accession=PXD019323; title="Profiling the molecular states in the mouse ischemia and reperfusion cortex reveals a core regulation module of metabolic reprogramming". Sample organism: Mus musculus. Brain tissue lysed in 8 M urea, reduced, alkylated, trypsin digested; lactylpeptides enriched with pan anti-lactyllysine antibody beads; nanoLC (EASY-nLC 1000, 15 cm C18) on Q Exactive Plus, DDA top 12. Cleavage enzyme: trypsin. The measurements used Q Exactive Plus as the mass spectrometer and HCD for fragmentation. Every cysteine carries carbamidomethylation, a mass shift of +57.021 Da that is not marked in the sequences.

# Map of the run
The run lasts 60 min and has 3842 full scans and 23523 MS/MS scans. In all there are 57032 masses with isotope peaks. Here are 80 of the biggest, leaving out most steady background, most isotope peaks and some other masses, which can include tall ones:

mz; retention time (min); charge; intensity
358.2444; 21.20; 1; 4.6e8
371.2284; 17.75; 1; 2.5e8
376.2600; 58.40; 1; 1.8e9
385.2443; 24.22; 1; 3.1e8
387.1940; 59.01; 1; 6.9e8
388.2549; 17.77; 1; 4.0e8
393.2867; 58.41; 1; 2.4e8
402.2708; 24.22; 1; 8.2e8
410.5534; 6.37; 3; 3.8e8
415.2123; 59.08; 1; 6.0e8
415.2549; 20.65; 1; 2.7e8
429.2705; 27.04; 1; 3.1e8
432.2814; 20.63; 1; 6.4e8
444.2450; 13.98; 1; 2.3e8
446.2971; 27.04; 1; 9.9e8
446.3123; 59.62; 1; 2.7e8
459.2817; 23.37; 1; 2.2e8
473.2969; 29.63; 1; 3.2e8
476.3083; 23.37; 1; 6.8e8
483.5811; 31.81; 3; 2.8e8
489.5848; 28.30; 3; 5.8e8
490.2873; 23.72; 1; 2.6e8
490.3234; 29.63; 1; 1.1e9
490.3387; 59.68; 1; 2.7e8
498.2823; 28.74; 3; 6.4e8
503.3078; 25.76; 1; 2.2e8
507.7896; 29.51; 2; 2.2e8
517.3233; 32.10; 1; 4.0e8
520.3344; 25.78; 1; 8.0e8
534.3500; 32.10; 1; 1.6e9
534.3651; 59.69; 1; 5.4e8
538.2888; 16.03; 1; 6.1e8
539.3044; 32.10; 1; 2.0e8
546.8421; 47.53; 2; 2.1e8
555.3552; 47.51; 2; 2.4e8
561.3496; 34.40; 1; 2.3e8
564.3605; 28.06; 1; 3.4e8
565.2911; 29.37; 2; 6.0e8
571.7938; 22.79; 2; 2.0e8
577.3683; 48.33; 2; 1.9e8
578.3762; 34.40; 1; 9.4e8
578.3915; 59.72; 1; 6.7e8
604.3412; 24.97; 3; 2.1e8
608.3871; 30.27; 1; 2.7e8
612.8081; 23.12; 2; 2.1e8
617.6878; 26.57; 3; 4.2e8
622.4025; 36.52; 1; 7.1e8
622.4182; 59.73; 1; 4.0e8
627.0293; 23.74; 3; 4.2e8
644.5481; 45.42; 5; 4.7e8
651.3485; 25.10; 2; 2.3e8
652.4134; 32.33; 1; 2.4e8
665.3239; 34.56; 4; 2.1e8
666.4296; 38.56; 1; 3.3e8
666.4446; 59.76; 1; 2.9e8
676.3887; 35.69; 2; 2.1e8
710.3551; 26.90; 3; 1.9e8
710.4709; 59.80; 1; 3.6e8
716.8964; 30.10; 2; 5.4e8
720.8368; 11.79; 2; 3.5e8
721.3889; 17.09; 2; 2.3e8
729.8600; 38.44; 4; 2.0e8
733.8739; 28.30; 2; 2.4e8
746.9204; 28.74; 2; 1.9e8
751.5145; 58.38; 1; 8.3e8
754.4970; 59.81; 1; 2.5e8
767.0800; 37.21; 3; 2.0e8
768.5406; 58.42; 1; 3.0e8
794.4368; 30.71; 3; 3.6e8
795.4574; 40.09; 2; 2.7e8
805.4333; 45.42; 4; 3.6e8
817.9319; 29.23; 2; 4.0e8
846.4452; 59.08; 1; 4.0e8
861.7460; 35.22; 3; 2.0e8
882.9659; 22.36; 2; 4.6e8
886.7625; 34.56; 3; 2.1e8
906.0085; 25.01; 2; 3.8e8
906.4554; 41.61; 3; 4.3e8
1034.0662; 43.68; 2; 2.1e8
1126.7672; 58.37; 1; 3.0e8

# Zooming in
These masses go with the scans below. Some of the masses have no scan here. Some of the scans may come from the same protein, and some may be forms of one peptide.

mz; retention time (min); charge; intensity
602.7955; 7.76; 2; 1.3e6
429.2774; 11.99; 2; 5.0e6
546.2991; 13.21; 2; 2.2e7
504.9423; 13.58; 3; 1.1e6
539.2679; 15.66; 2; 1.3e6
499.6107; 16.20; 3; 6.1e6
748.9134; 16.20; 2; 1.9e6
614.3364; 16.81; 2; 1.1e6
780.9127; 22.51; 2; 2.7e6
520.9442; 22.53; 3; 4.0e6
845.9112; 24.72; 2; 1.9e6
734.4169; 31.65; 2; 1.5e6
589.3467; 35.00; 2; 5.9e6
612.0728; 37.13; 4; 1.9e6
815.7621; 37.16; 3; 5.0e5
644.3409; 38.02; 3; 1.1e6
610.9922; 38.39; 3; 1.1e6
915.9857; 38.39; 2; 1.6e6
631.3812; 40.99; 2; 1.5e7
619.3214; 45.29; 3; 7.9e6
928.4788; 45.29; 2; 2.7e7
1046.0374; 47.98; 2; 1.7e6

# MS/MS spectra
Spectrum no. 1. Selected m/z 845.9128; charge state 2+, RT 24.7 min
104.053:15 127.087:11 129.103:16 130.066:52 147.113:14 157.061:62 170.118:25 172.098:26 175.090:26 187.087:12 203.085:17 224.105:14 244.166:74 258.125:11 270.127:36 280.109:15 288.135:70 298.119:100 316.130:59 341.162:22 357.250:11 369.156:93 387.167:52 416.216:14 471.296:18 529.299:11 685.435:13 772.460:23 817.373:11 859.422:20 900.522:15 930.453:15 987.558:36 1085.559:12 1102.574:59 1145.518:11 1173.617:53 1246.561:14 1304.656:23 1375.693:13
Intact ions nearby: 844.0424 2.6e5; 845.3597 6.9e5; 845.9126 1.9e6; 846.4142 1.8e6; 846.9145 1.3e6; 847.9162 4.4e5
Interpreted peaks: y1+ +K 147.11; y2+ +P 244.17; y3+ +L 357.25; y4+ +N 471.30; y5+ +K[hydroxyisobutyryl] 685.44; y6+ +S 772.46; y7+ +Q 900.52; y8+ +S 987.56; y9+ +D 1102.57; y10+ +A 1173.62; y11+ +M 1304.66; y12+ +A 1375.69; b2+ +EW 316.13; b3+ +A 387.17; y1-H2O+ 129.10; y9-NH3+ 1085.56; b2-H2O+ 298.12; b3-H2O+ 369.16; a2+ 288.14; int AM-CO 175.09; int AM 203.09; int WA 258.13; int SK[hydroxyisobutyryl]N 416.22; int SK[hydroxyisobutyryl]NL 529.30; immonium M 104.05
Best hit: EWAMADSQSK[hydroxyisobutyryl]NLPK (confidence 90%)

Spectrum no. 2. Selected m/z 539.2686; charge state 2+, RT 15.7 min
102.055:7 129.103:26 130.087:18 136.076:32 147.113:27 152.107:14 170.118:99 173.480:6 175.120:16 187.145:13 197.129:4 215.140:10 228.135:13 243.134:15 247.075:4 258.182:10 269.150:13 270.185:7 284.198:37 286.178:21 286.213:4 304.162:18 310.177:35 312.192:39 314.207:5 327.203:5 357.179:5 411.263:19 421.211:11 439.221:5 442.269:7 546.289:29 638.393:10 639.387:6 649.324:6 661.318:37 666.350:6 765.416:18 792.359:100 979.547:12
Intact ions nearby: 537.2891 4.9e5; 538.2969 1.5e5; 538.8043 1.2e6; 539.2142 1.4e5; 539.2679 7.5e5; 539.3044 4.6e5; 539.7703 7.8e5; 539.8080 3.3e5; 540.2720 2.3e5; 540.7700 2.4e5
Interpreted peaks: y1+ +R 175.12; y2+ +E 304.16; y4+ +LE 546.29; y5+ +D 661.32; y6+ +M 792.36; b2+ +AK[hydroxyisobutyryl] 286.18; b2-NH3+ 269.15; a2+ 258.18; immonium E 102.06
Best hit: AK[hydroxyisobutyryl]MDLEER (confidence 90%)

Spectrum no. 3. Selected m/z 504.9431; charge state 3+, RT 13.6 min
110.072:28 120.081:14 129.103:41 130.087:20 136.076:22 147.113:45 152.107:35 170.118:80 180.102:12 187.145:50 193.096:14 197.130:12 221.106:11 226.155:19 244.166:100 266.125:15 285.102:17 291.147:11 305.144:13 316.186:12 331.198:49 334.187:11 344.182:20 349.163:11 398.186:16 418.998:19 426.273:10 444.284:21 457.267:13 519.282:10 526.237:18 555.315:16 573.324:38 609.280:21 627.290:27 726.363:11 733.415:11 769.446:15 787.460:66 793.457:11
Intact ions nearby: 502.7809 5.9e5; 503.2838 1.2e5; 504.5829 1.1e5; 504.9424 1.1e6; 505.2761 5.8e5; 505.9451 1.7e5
Interpreted peaks: y1+ +K 147.11; y2+ +P 244.17; y3+ +S 331.20; y4+ +L 444.28; y5+ +E 573.32; y6+ +K[hydroxyisobutyryl] 787.46; b3+ +IM[Oxidation]H 398.19; b4+ +Q 526.24; b5+ +T 627.29; b6+ +V 726.36; y1-H2O+ 129.10; y1-NH3+ 130.09; y2-H2O+ 226.16; y4-H2O+ 426.27; y5-H2O+ 555.32; y6-H2O+ 769.45; b2-CH4SO+ 197.13; b3-CH4SO+ 334.19; b5-H2O+ 609.28; b5-H2O++ 305.14; int HQ 266.13; int M[Oxidation]H 285.10; int K[hydroxyisobutyryl]E-CO 316.19; int K[hydroxyisobutyryl]E 344.18; int K[hydroxyisobutyryl]EL 457.27; immonium H 110.07
Best hit: IM[Oxidation]HQTVK[hydroxyisobutyryl]ELSPK (confidence 90%)

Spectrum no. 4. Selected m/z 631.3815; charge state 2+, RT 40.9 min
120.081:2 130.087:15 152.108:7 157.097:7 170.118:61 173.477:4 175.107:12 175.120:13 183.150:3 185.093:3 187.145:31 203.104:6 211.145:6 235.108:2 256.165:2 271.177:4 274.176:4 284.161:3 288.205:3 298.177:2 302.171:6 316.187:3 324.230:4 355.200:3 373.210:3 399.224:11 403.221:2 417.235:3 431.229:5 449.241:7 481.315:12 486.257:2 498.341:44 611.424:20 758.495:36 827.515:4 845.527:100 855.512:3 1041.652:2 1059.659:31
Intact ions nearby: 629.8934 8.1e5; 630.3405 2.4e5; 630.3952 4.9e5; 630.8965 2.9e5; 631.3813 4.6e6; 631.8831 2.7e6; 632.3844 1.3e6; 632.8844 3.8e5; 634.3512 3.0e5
Interpreted peaks: y1+ +R 175.12; y2+ +L 288.21; y4+ +PL 498.34; y5+ +L 611.42; y6+ +F 758.50; y7+ +S 845.53; y8+ +K[hydroxyisobutyryl] 1059.66; b2+ +TT 203.10; b3+ +K[hydroxyisobutyryl] 417.24; y2-NH3+ 271.18; y4-NH3+ 481.32; y7-H2O+ 827.52; y8-H2O+ 1041.65; b2-H2O+ 185.09; b3-H2O+ 399.22; b4-H2O+ 486.26; a2+ 175.11; int LP-CO 183.15; int LP 211.15; int SF 235.11; int K[hydroxyisobutyryl]S-CO 274.18; int K[hydroxyisobutyryl]S-H2O 284.16; int TK[hydroxyisobutyryl]-H2O 298.18; int K[hydroxyisobutyryl]S 302.17; int TK[hydroxyisobutyryl] 316.19; int LPL 324.23; int TK[hydroxyisobutyryl]S 403.22; int K[hydroxyisobutyryl]SF-H2O 431.23; int K[hydroxyisobutyryl]SF 449.24; immonium F 120.08
Best hit: TTK[hydroxyisobutyryl]SFLPLLR (confidence 90%)

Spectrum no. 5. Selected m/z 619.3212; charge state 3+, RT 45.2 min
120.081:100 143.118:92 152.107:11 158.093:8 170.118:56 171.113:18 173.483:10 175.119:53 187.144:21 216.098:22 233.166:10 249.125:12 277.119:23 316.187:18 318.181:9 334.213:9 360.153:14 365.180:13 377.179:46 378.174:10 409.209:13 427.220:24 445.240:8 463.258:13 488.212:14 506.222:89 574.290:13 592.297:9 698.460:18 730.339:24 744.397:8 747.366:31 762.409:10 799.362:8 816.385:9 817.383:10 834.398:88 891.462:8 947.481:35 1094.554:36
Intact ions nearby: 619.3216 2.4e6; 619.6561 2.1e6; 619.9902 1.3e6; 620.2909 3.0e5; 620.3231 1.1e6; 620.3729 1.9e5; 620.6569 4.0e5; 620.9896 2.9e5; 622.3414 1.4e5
Interpreted peaks: y1+ +R 175.12; y3+ +SD 377.18; y4+ +E 506.22; y6+ +QI 747.37; y7+ +S 834.40; y8+ +L 947.48; y9+ +F 1094.55; b2+ +GI 171.11; b3+ +F 318.18; b6+ +ETK[hydroxyisobutyryl] 762.41; y1-NH3+ 158.09; y3-NH3+ 360.15; y4-H2O+ 488.21; y6-NH3+ 730.34; y6-H2O++ 365.18; y7-H2O+ 816.39; b6-H2O+ 744.40; b7-H2O+ 891.46; a2+ 143.12; int SQ 216.10; int FE-CO 249.13; int FE 277.12; int TK[hydroxyisobutyryl] 316.19; int TK[hydroxyisobutyryl]F 463.26; int FETK[hydroxyisobutyryl] 592.30; immonium F 120.08; y7-H2O+ isotope 817.38
Best hit: GIFETK[hydroxyisobutyryl]FLSQIESDR (confidence 90%)

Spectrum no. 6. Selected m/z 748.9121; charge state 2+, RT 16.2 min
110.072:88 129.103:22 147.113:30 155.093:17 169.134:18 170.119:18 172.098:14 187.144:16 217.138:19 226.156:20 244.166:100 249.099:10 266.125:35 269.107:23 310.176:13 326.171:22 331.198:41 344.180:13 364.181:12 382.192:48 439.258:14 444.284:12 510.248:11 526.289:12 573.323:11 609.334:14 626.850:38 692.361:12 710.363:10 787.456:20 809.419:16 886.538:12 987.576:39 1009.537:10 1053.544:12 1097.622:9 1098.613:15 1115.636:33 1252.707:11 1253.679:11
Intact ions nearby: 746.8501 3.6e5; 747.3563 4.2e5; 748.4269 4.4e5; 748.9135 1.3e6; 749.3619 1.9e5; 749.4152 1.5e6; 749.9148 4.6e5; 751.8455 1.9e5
Relative to scan 3, this peptide measures about 16.00 Da lighter. Shared peaks include that scan's y1+, y2+, y3+, y4+, y5+ and y6+. Shifted by that mass: that scan's b3+ to 382.19, b4+ to 510.25, b6+ to 710.36.
Interpreted peaks: y1+ +K 147.11; y2+ +P 244.17; y3+ +S 331.20; y4+ +L 444.28; y5+ +E 573.32; y6+ +K[hydroxyisobutyryl] 787.46; y7+ +V 886.54; y8+ +T 987.58; y9+ +Q 1115.64; y10+ +H 1252.71; y10++ 626.85; y11++ +M 692.36; b3+ +IMH 382.19; b4+ +Q 510.25; b6+ +TV 710.36; b8+ +K[hydroxyisobutyryl]E 1053.54; b10+ +LS 1253.68; y1-H2O+ 129.10; y2-H2O+ 226.16; y9-H2O+ 1097.62; y9-NH3+ 1098.61; b3-H2O+ 364.18; a2+ 217.14; int HQ 266.13; int MH 269.11; int K[hydroxyisobutyryl]E-H2O 326.17; int K[hydroxyisobutyryl]E 344.18; immonium H 110.07
Best hit: IMHQTVK[hydroxyisobutyryl]ELSPK (confidence 90%)

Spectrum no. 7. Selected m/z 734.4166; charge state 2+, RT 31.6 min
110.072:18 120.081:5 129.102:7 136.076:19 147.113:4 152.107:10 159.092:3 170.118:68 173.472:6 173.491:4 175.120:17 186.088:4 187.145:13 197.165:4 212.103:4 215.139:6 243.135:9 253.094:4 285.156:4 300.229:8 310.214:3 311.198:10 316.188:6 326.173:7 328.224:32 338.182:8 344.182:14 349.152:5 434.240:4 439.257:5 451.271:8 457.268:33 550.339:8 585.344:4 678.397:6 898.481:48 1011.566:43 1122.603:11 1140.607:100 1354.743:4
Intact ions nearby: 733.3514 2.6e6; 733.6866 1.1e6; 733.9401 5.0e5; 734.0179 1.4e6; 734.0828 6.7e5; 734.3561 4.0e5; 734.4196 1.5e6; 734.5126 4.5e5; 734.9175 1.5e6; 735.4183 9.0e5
Interpreted peaks: y1+ +R 175.12; y2+ +Y 338.18; y3+ +L 451.27; y4+ +V 550.34; y5+ +Q 678.40; y7+ +YG 898.48; y8+ +L 1011.57; y9+ +E 1140.61; y10+ +K[hydroxyisobutyryl] 1354.74; b2+ +LK[hydroxyisobutyryl] 328.22; b3+ +E 457.27; y3-NH3+ 434.24; y9-H2O+ 1122.60; b2-H2O+ 310.21; b2-NH3+ 311.20; b3-H2O+ 439.26; a2+ 300.23; int GQ 186.09; int EL-CO 215.14; int EL 243.14; int GQV 285.16; int K[hydroxyisobutyryl]E-CO 316.19; int K[hydroxyisobutyryl]E-H2O 326.17; int K[hydroxyisobutyryl]E 344.18; int YGQ 349.15; immonium Y 136.08
Best hit: LK[hydroxyisobutyryl]ELYGQVLYR (confidence 90%)

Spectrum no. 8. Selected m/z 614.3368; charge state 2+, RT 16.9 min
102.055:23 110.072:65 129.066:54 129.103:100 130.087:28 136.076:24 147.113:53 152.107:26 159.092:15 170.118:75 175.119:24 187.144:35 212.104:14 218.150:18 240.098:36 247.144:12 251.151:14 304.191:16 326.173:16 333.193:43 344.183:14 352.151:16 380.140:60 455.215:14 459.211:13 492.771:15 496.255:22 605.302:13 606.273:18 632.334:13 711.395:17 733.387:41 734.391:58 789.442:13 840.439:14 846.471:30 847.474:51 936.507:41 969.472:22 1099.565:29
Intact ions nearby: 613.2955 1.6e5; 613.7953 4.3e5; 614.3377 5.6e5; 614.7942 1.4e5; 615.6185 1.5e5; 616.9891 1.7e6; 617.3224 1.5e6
Interpreted peaks: y1+ +K 147.11; y2+ +A 218.15; y6+ 789.44; y7+ +F 936.51; y8+ +Y 1099.57; y1-H2O+ 129.10; y1-NH3+ 130.09; immonium E 102.06; immonium Y 136.08
Best hit: KYFDEK[hydroxyisobutyryl]IAK (confidence 90%)

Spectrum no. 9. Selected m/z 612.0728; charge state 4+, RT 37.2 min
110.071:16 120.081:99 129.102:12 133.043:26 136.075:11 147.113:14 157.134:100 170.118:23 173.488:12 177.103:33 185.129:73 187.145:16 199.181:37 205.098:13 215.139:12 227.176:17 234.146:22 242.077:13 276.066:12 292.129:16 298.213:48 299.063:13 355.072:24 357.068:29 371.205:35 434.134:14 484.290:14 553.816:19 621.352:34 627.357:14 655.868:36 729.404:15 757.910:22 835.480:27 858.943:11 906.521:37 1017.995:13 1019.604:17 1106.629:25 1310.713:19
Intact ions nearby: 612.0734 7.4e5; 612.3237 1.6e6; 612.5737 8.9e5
Interpreted peaks: y1+ +K 147.11; y2+ +S 234.15; y3+ +H 371.21; y4+ +L 484.29; y5+ +H 621.35; y6+ +K[hydroxyisobutyryl] 835.48; y7+ +A 906.52; y8+ +L 1019.60; y9+ +S 1106.63; y9++ 553.82; y10++ +F 627.36; y11+ +G 1310.71; y11++ 655.87; y13++ +GF 757.91; y15++ +DS 858.94; y18++ +TGC 1018.00; b2+ +AI 185.13; b3+ +L 298.21; b7+ 729.40; y1-H2O+ 129.10; y3-H2O++ 177.10; a2+ 157.13; int IT-CO 187.15; int IL-CO 199.18; int GF 205.10; int IT 215.14; int IL 227.18; int CD 276.07; int SGF 292.13; int TGCD 434.13; immonium H 110.07; immonium F 120.08; immonium C(cam) 133.04
Best hit: AILITGCDSGFGFSLAK[hydroxyisobutyryl]HLHSK (confidence 90%)

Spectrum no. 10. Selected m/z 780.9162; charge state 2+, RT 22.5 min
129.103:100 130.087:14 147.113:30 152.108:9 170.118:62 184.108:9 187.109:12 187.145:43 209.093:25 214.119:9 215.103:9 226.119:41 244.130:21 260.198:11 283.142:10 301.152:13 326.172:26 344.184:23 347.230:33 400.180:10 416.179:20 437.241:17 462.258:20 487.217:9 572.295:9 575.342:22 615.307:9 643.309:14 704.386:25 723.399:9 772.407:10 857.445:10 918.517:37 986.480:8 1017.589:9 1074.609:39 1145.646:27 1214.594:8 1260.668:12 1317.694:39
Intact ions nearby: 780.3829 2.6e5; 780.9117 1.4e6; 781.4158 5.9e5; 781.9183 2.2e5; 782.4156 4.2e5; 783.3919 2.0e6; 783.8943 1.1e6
Interpreted peaks: y1+ +K 147.11; y2+ +L 260.20; y3+ +S 347.23; y4+ +D 462.26; y5+ +L 575.34; y6+ +E 704.39; y7+ +K[hydroxyisobutyryl] 918.52; y8+ +V 1017.59; y9+ +G 1074.61; y10+ +A 1145.65; y11+ +D 1260.67; y12+ +G 1317.69; y13++ +K 723.40; b2+ +DK 244.13; b3+ +G 301.15; b4+ +D 416.18; b5+ +A 487.22; b7+ +GV 643.31; b8+ +K[hydroxyisobutyryl] 857.45; b9+ +E 986.48; b11+ +LD 1214.59; y1-H2O+ 129.10; y1-NH3+ 130.09; b2-H2O+ 226.12; b3-H2O+ 283.14; a7+ 615.31; int K[hydroxyisobutyryl]E-H2O 326.17; int K[hydroxyisobutyryl]E 344.18; int K[hydroxyisobutyryl]ELD 572.30
Best hit: DKGDAGVK[hydroxyisobutyryl]ELDSLK (confidence 90%)

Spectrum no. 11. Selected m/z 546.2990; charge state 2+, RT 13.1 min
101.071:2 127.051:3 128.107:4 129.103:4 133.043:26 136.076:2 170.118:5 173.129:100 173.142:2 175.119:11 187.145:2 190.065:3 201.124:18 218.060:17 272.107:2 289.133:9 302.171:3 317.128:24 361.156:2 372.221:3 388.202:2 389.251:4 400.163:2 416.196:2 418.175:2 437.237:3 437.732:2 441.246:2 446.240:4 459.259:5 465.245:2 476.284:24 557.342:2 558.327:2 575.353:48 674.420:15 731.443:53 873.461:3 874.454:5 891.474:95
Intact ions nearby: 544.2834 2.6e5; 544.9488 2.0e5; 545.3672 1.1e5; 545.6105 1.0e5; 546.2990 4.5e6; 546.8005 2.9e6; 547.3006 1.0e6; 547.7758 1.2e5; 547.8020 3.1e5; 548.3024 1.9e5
Interpreted peaks: y1+ +R 175.12; y2+ +K[hydroxyisobutyryl] 389.25; y3+ +S 476.28; y4+ +V 575.35; y5+ +V 674.42; y6+ +G 731.44; y7+ +C 891.47; y7++ 446.24; b2+ +TV 201.12; b3+ +C 361.16; b4+ +G 418.18; y2-NH3+ 372.22; y3-NH3+ 459.26; y4-H2O+ 557.34; y4-NH3+ 558.33; y7-H2O+ 873.46; y7-NH3+ 874.45; y7-H2O++ 437.24; y7-NH3++ 437.73; b4-H2O+ 400.16; a2+ 173.13; int CG-CO 190.07; int CG 218.06; int SK[hydroxyisobutyryl] 302.17; int VCG 317.13; int VCGV 416.20; immonium C(cam) 133.04
Best hit: TVCGVVSK[hydroxyisobutyryl]R (confidence 90%)

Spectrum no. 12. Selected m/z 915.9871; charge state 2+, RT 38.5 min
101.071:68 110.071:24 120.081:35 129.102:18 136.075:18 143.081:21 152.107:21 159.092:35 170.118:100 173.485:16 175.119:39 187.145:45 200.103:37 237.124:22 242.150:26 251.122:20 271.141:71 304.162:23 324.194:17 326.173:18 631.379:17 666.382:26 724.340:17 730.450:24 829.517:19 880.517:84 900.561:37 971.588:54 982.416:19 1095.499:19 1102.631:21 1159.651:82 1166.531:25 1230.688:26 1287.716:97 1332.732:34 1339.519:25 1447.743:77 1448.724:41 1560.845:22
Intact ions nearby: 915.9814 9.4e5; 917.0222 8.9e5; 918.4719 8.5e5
Interpreted peaks: y1+ +R 175.12; y4+ +EK[hydroxyisobutyryl]I 631.38; y5+ +V 730.45; y6+ +V 829.52; y7+ +A 900.56; y8+ +A 971.59; y9+ +M 1102.63; y10+ +G 1159.65; y11+ +A 1230.69; y12+ +G 1287.72; y13+ +C 1447.74; y14+ +L 1560.85; b2+ +AA 143.08; b3+ +Q 271.14; int AQ 200.10; int QL 242.15; immonium Q 101.07
Best hit: AAQLCGAGMAAVVEK[hydroxyisobutyryl]IR (confidence 90%)

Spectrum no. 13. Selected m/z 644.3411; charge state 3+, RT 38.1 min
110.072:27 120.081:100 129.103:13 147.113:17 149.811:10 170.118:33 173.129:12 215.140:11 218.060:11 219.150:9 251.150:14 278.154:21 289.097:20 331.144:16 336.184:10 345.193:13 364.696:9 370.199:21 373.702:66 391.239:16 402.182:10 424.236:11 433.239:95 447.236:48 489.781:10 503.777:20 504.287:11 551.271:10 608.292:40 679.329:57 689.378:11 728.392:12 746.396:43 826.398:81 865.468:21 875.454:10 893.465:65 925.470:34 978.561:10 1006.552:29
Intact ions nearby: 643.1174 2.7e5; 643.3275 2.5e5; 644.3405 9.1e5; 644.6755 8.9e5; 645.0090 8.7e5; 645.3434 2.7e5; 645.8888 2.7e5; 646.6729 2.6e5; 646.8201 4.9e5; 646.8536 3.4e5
Interpreted peaks: y1+ +K 147.11; y2+ +M 278.15; y3+ +L 391.24; y4+ +C 551.27; y5+ +G 608.29; y6+ +A 679.33; y7+ +F 826.40; y8+ +V 925.47; b2+ +HL 251.15; b5+ +HSK[hydroxyisobutyryl] 689.38; b5++ 345.19; b6+ +G 746.40; b6++ 373.70; b7+ +F 893.47; b7++ 447.24; b8+ +L 1006.55; b8++ 503.78; y1-H2O+ 129.10; b3-H2O+ 370.20; b5-H2O++ 336.18; b6-H2O+ 728.39; b6-H2O++ 364.70; b7-H2O+ 875.45; a7+ 865.47; a8+ 978.56; int GC 218.06; int AGC 289.10; int GCL 331.14; int AGCL 402.18; immonium H 110.07; immonium F 120.08
Best hit: HLHSK[hydroxyisobutyryl]GFLVFAGCLMK (confidence 90%)

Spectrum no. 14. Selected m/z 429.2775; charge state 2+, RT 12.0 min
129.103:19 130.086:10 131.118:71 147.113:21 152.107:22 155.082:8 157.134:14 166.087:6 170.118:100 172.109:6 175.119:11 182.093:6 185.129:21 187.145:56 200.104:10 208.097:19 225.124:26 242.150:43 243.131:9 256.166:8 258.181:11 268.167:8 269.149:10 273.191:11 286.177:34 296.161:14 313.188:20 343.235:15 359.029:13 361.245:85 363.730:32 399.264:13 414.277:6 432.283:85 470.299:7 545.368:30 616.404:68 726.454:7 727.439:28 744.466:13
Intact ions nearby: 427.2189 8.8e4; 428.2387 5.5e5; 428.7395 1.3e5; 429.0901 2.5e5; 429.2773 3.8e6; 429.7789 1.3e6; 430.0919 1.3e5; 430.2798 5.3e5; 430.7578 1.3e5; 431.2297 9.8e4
Interpreted peaks: y1+ +K 147.11; y2+ +K[hydroxyisobutyryl] 361.25; y3+ +A 432.28; y4+ +I 545.37; y4++ 273.19; y5+ +A 616.40; y6+ +Q 744.47; b2+ +IQ 242.15; b3+ +A 313.19; y1-H2O+ 129.10; y1-NH3+ 130.09; y2-H2O+ 343.24; y6-NH3+ 727.44; b2-NH3+ 225.12; b3-NH3+ 296.16; int AI-CO 157.13; int QA-CO 172.11; int AI 185.13; int QA 200.10; int AIA 256.17; int AK[hydroxyisobutyryl]-CO 258.18; int AK[hydroxyisobutyryl] 286.18; int IAK[hydroxyisobutyryl] 399.26; int AIAK[hydroxyisobutyryl] 470.30
Best hit: IQAIAK[hydroxyisobutyryl]K (confidence 90%)

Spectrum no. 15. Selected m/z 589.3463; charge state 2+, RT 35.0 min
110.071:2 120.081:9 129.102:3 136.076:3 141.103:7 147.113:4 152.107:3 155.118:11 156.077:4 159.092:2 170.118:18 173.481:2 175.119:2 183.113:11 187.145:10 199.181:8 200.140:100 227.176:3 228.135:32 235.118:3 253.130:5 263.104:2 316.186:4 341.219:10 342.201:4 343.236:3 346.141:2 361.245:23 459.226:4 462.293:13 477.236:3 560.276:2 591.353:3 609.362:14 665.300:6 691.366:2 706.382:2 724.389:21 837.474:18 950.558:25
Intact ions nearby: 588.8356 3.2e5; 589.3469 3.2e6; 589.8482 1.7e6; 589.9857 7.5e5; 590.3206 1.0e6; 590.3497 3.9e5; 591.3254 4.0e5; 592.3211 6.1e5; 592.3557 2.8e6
Interpreted peaks: y1+ +K 147.11; y2+ +K[hydroxyisobutyryl] 361.25; y3+ +T 462.29; y4+ +F 609.36; y5+ +D 724.39; y6+ +I 837.47; y7+ +L 950.56; b2+ +NI 228.14; b3+ +L 341.22; y1-H2O+ 129.10; y2-H2O+ 343.24; y4-H2O+ 591.35; y5-H2O+ 706.38; a2+ 200.14; int IL-CO 199.18; int IL 227.18; int DF 263.10; int TK[hydroxyisobutyryl] 316.19; int LID 342.20; int IDFT 477.24; immonium F 120.08
Best hit: NILIDFTK[hydroxyisobutyryl]K (confidence 90%)

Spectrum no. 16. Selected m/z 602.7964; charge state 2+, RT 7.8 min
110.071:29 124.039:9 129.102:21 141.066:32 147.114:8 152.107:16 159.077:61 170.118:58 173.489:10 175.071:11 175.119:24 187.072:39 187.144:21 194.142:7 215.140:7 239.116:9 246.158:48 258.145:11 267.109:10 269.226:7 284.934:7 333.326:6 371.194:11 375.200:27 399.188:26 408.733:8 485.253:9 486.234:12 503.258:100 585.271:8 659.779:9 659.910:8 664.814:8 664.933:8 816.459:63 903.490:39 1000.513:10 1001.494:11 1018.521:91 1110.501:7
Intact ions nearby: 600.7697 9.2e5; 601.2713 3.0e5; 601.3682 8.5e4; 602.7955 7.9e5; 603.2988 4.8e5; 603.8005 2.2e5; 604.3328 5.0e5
Interpreted peaks: y1+ +R 175.12; y2+ +A 246.16; y3+ +E 375.20; y4+ +Q 503.26; y6+ +K[hydroxyisobutyryl]V 816.46; y6++ 408.73; y7+ +S 903.49; y8+ +D 1018.52; b2+ +GE 187.07; y4-H2O+ 485.25; y4-NH3+ 486.23; y8-H2O+ 1000.51; y8-NH3+ 1001.49; a2+ 159.08
Best hit: GEDSK[hydroxyisobutyryl]VQEAR (confidence 90%)

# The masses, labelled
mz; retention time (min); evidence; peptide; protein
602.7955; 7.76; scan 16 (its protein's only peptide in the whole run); GEDSK[hydroxyisobutyryl]VQEAR; Plpp3 (rests on one peptide)
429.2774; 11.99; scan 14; IQAIAK[hydroxyisobutyryl]K; Bdh1
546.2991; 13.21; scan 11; TVCGVVSK[hydroxyisobutyryl]R; Hk1
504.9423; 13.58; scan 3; IM[Oxidation]HQTVK[hydroxyisobutyryl]ELSPK; Hk1
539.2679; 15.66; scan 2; AK[hydroxyisobutyryl]MDLEER; Aplp1
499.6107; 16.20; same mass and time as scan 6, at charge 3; IMHQTVK[hydroxyisobutyryl]ELSPK; Hk1
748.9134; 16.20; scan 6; IMHQTVK[hydroxyisobutyryl]ELSPK; Hk1
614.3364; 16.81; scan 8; KYFDEK[hydroxyisobutyryl]IAK; Bdh1
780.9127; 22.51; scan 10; DKGDAGVK[hydroxyisobutyryl]ELDSLK; Bdh1
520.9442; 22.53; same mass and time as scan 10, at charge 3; DKGDAGVK[hydroxyisobutyryl]ELDSLK; Bdh1
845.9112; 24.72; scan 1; EWAMADSQSK[hydroxyisobutyryl]NLPK; Aplp1
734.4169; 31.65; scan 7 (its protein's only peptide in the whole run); LK[hydroxyisobutyryl]ELYGQVLYR; Srp72 (rests on one peptide)
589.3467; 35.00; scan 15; NILIDFTK[hydroxyisobutyryl]K; Hk1
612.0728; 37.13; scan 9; AILITGCDSGFGFSLAK[hydroxyisobutyryl]HLHSK; Bdh1
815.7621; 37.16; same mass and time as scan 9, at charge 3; AILITGCDSGFGFSLAK[hydroxyisobutyryl]HLHSK; Bdh1
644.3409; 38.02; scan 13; HLHSK[hydroxyisobutyryl]GFLVFAGCLMK; Bdh1
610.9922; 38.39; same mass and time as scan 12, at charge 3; AAQLCGAGMAAVVEK[hydroxyisobutyryl]IR; Hk1
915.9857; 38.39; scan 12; AAQLCGAGMAAVVEK[hydroxyisobutyryl]IR; Hk1
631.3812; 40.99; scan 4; TTK[hydroxyisobutyryl]SFLPLLR; Bdh1
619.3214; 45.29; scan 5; GIFETK[hydroxyisobutyryl]FLSQIESDR; Hk1 (or a close relative)
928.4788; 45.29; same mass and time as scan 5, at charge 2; GIFETK[hydroxyisobutyryl]FLSQIESDR; Hk1 (or a close relative)
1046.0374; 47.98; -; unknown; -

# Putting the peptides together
- Scans 1 and 2: 2 peptides of Amyloid beta precursor like protein 1 (Aplp1, Q03157). These scans cover residues 317-324 and 335-348 of its 654 residues.
- Scans 3, 5, 6, 11, 12 and 15: 5 peptides of Hexokinase-1 (Hk1, P17710). These scans cover residues 812-820, 836-850, 877-902 and 930-941 of its 974 residues. 1 of the peptides could also come from a close relative.
- Scans 4, 8, 9, 10, 13 and 14: 6 peptides of D-beta-hydroxybutyrate dehydrogenase, mitochondrial (Bdh1, Q80XN0). These scans cover residues 57-103, 175-184, 253-259 and 275-283 of its 343 residues.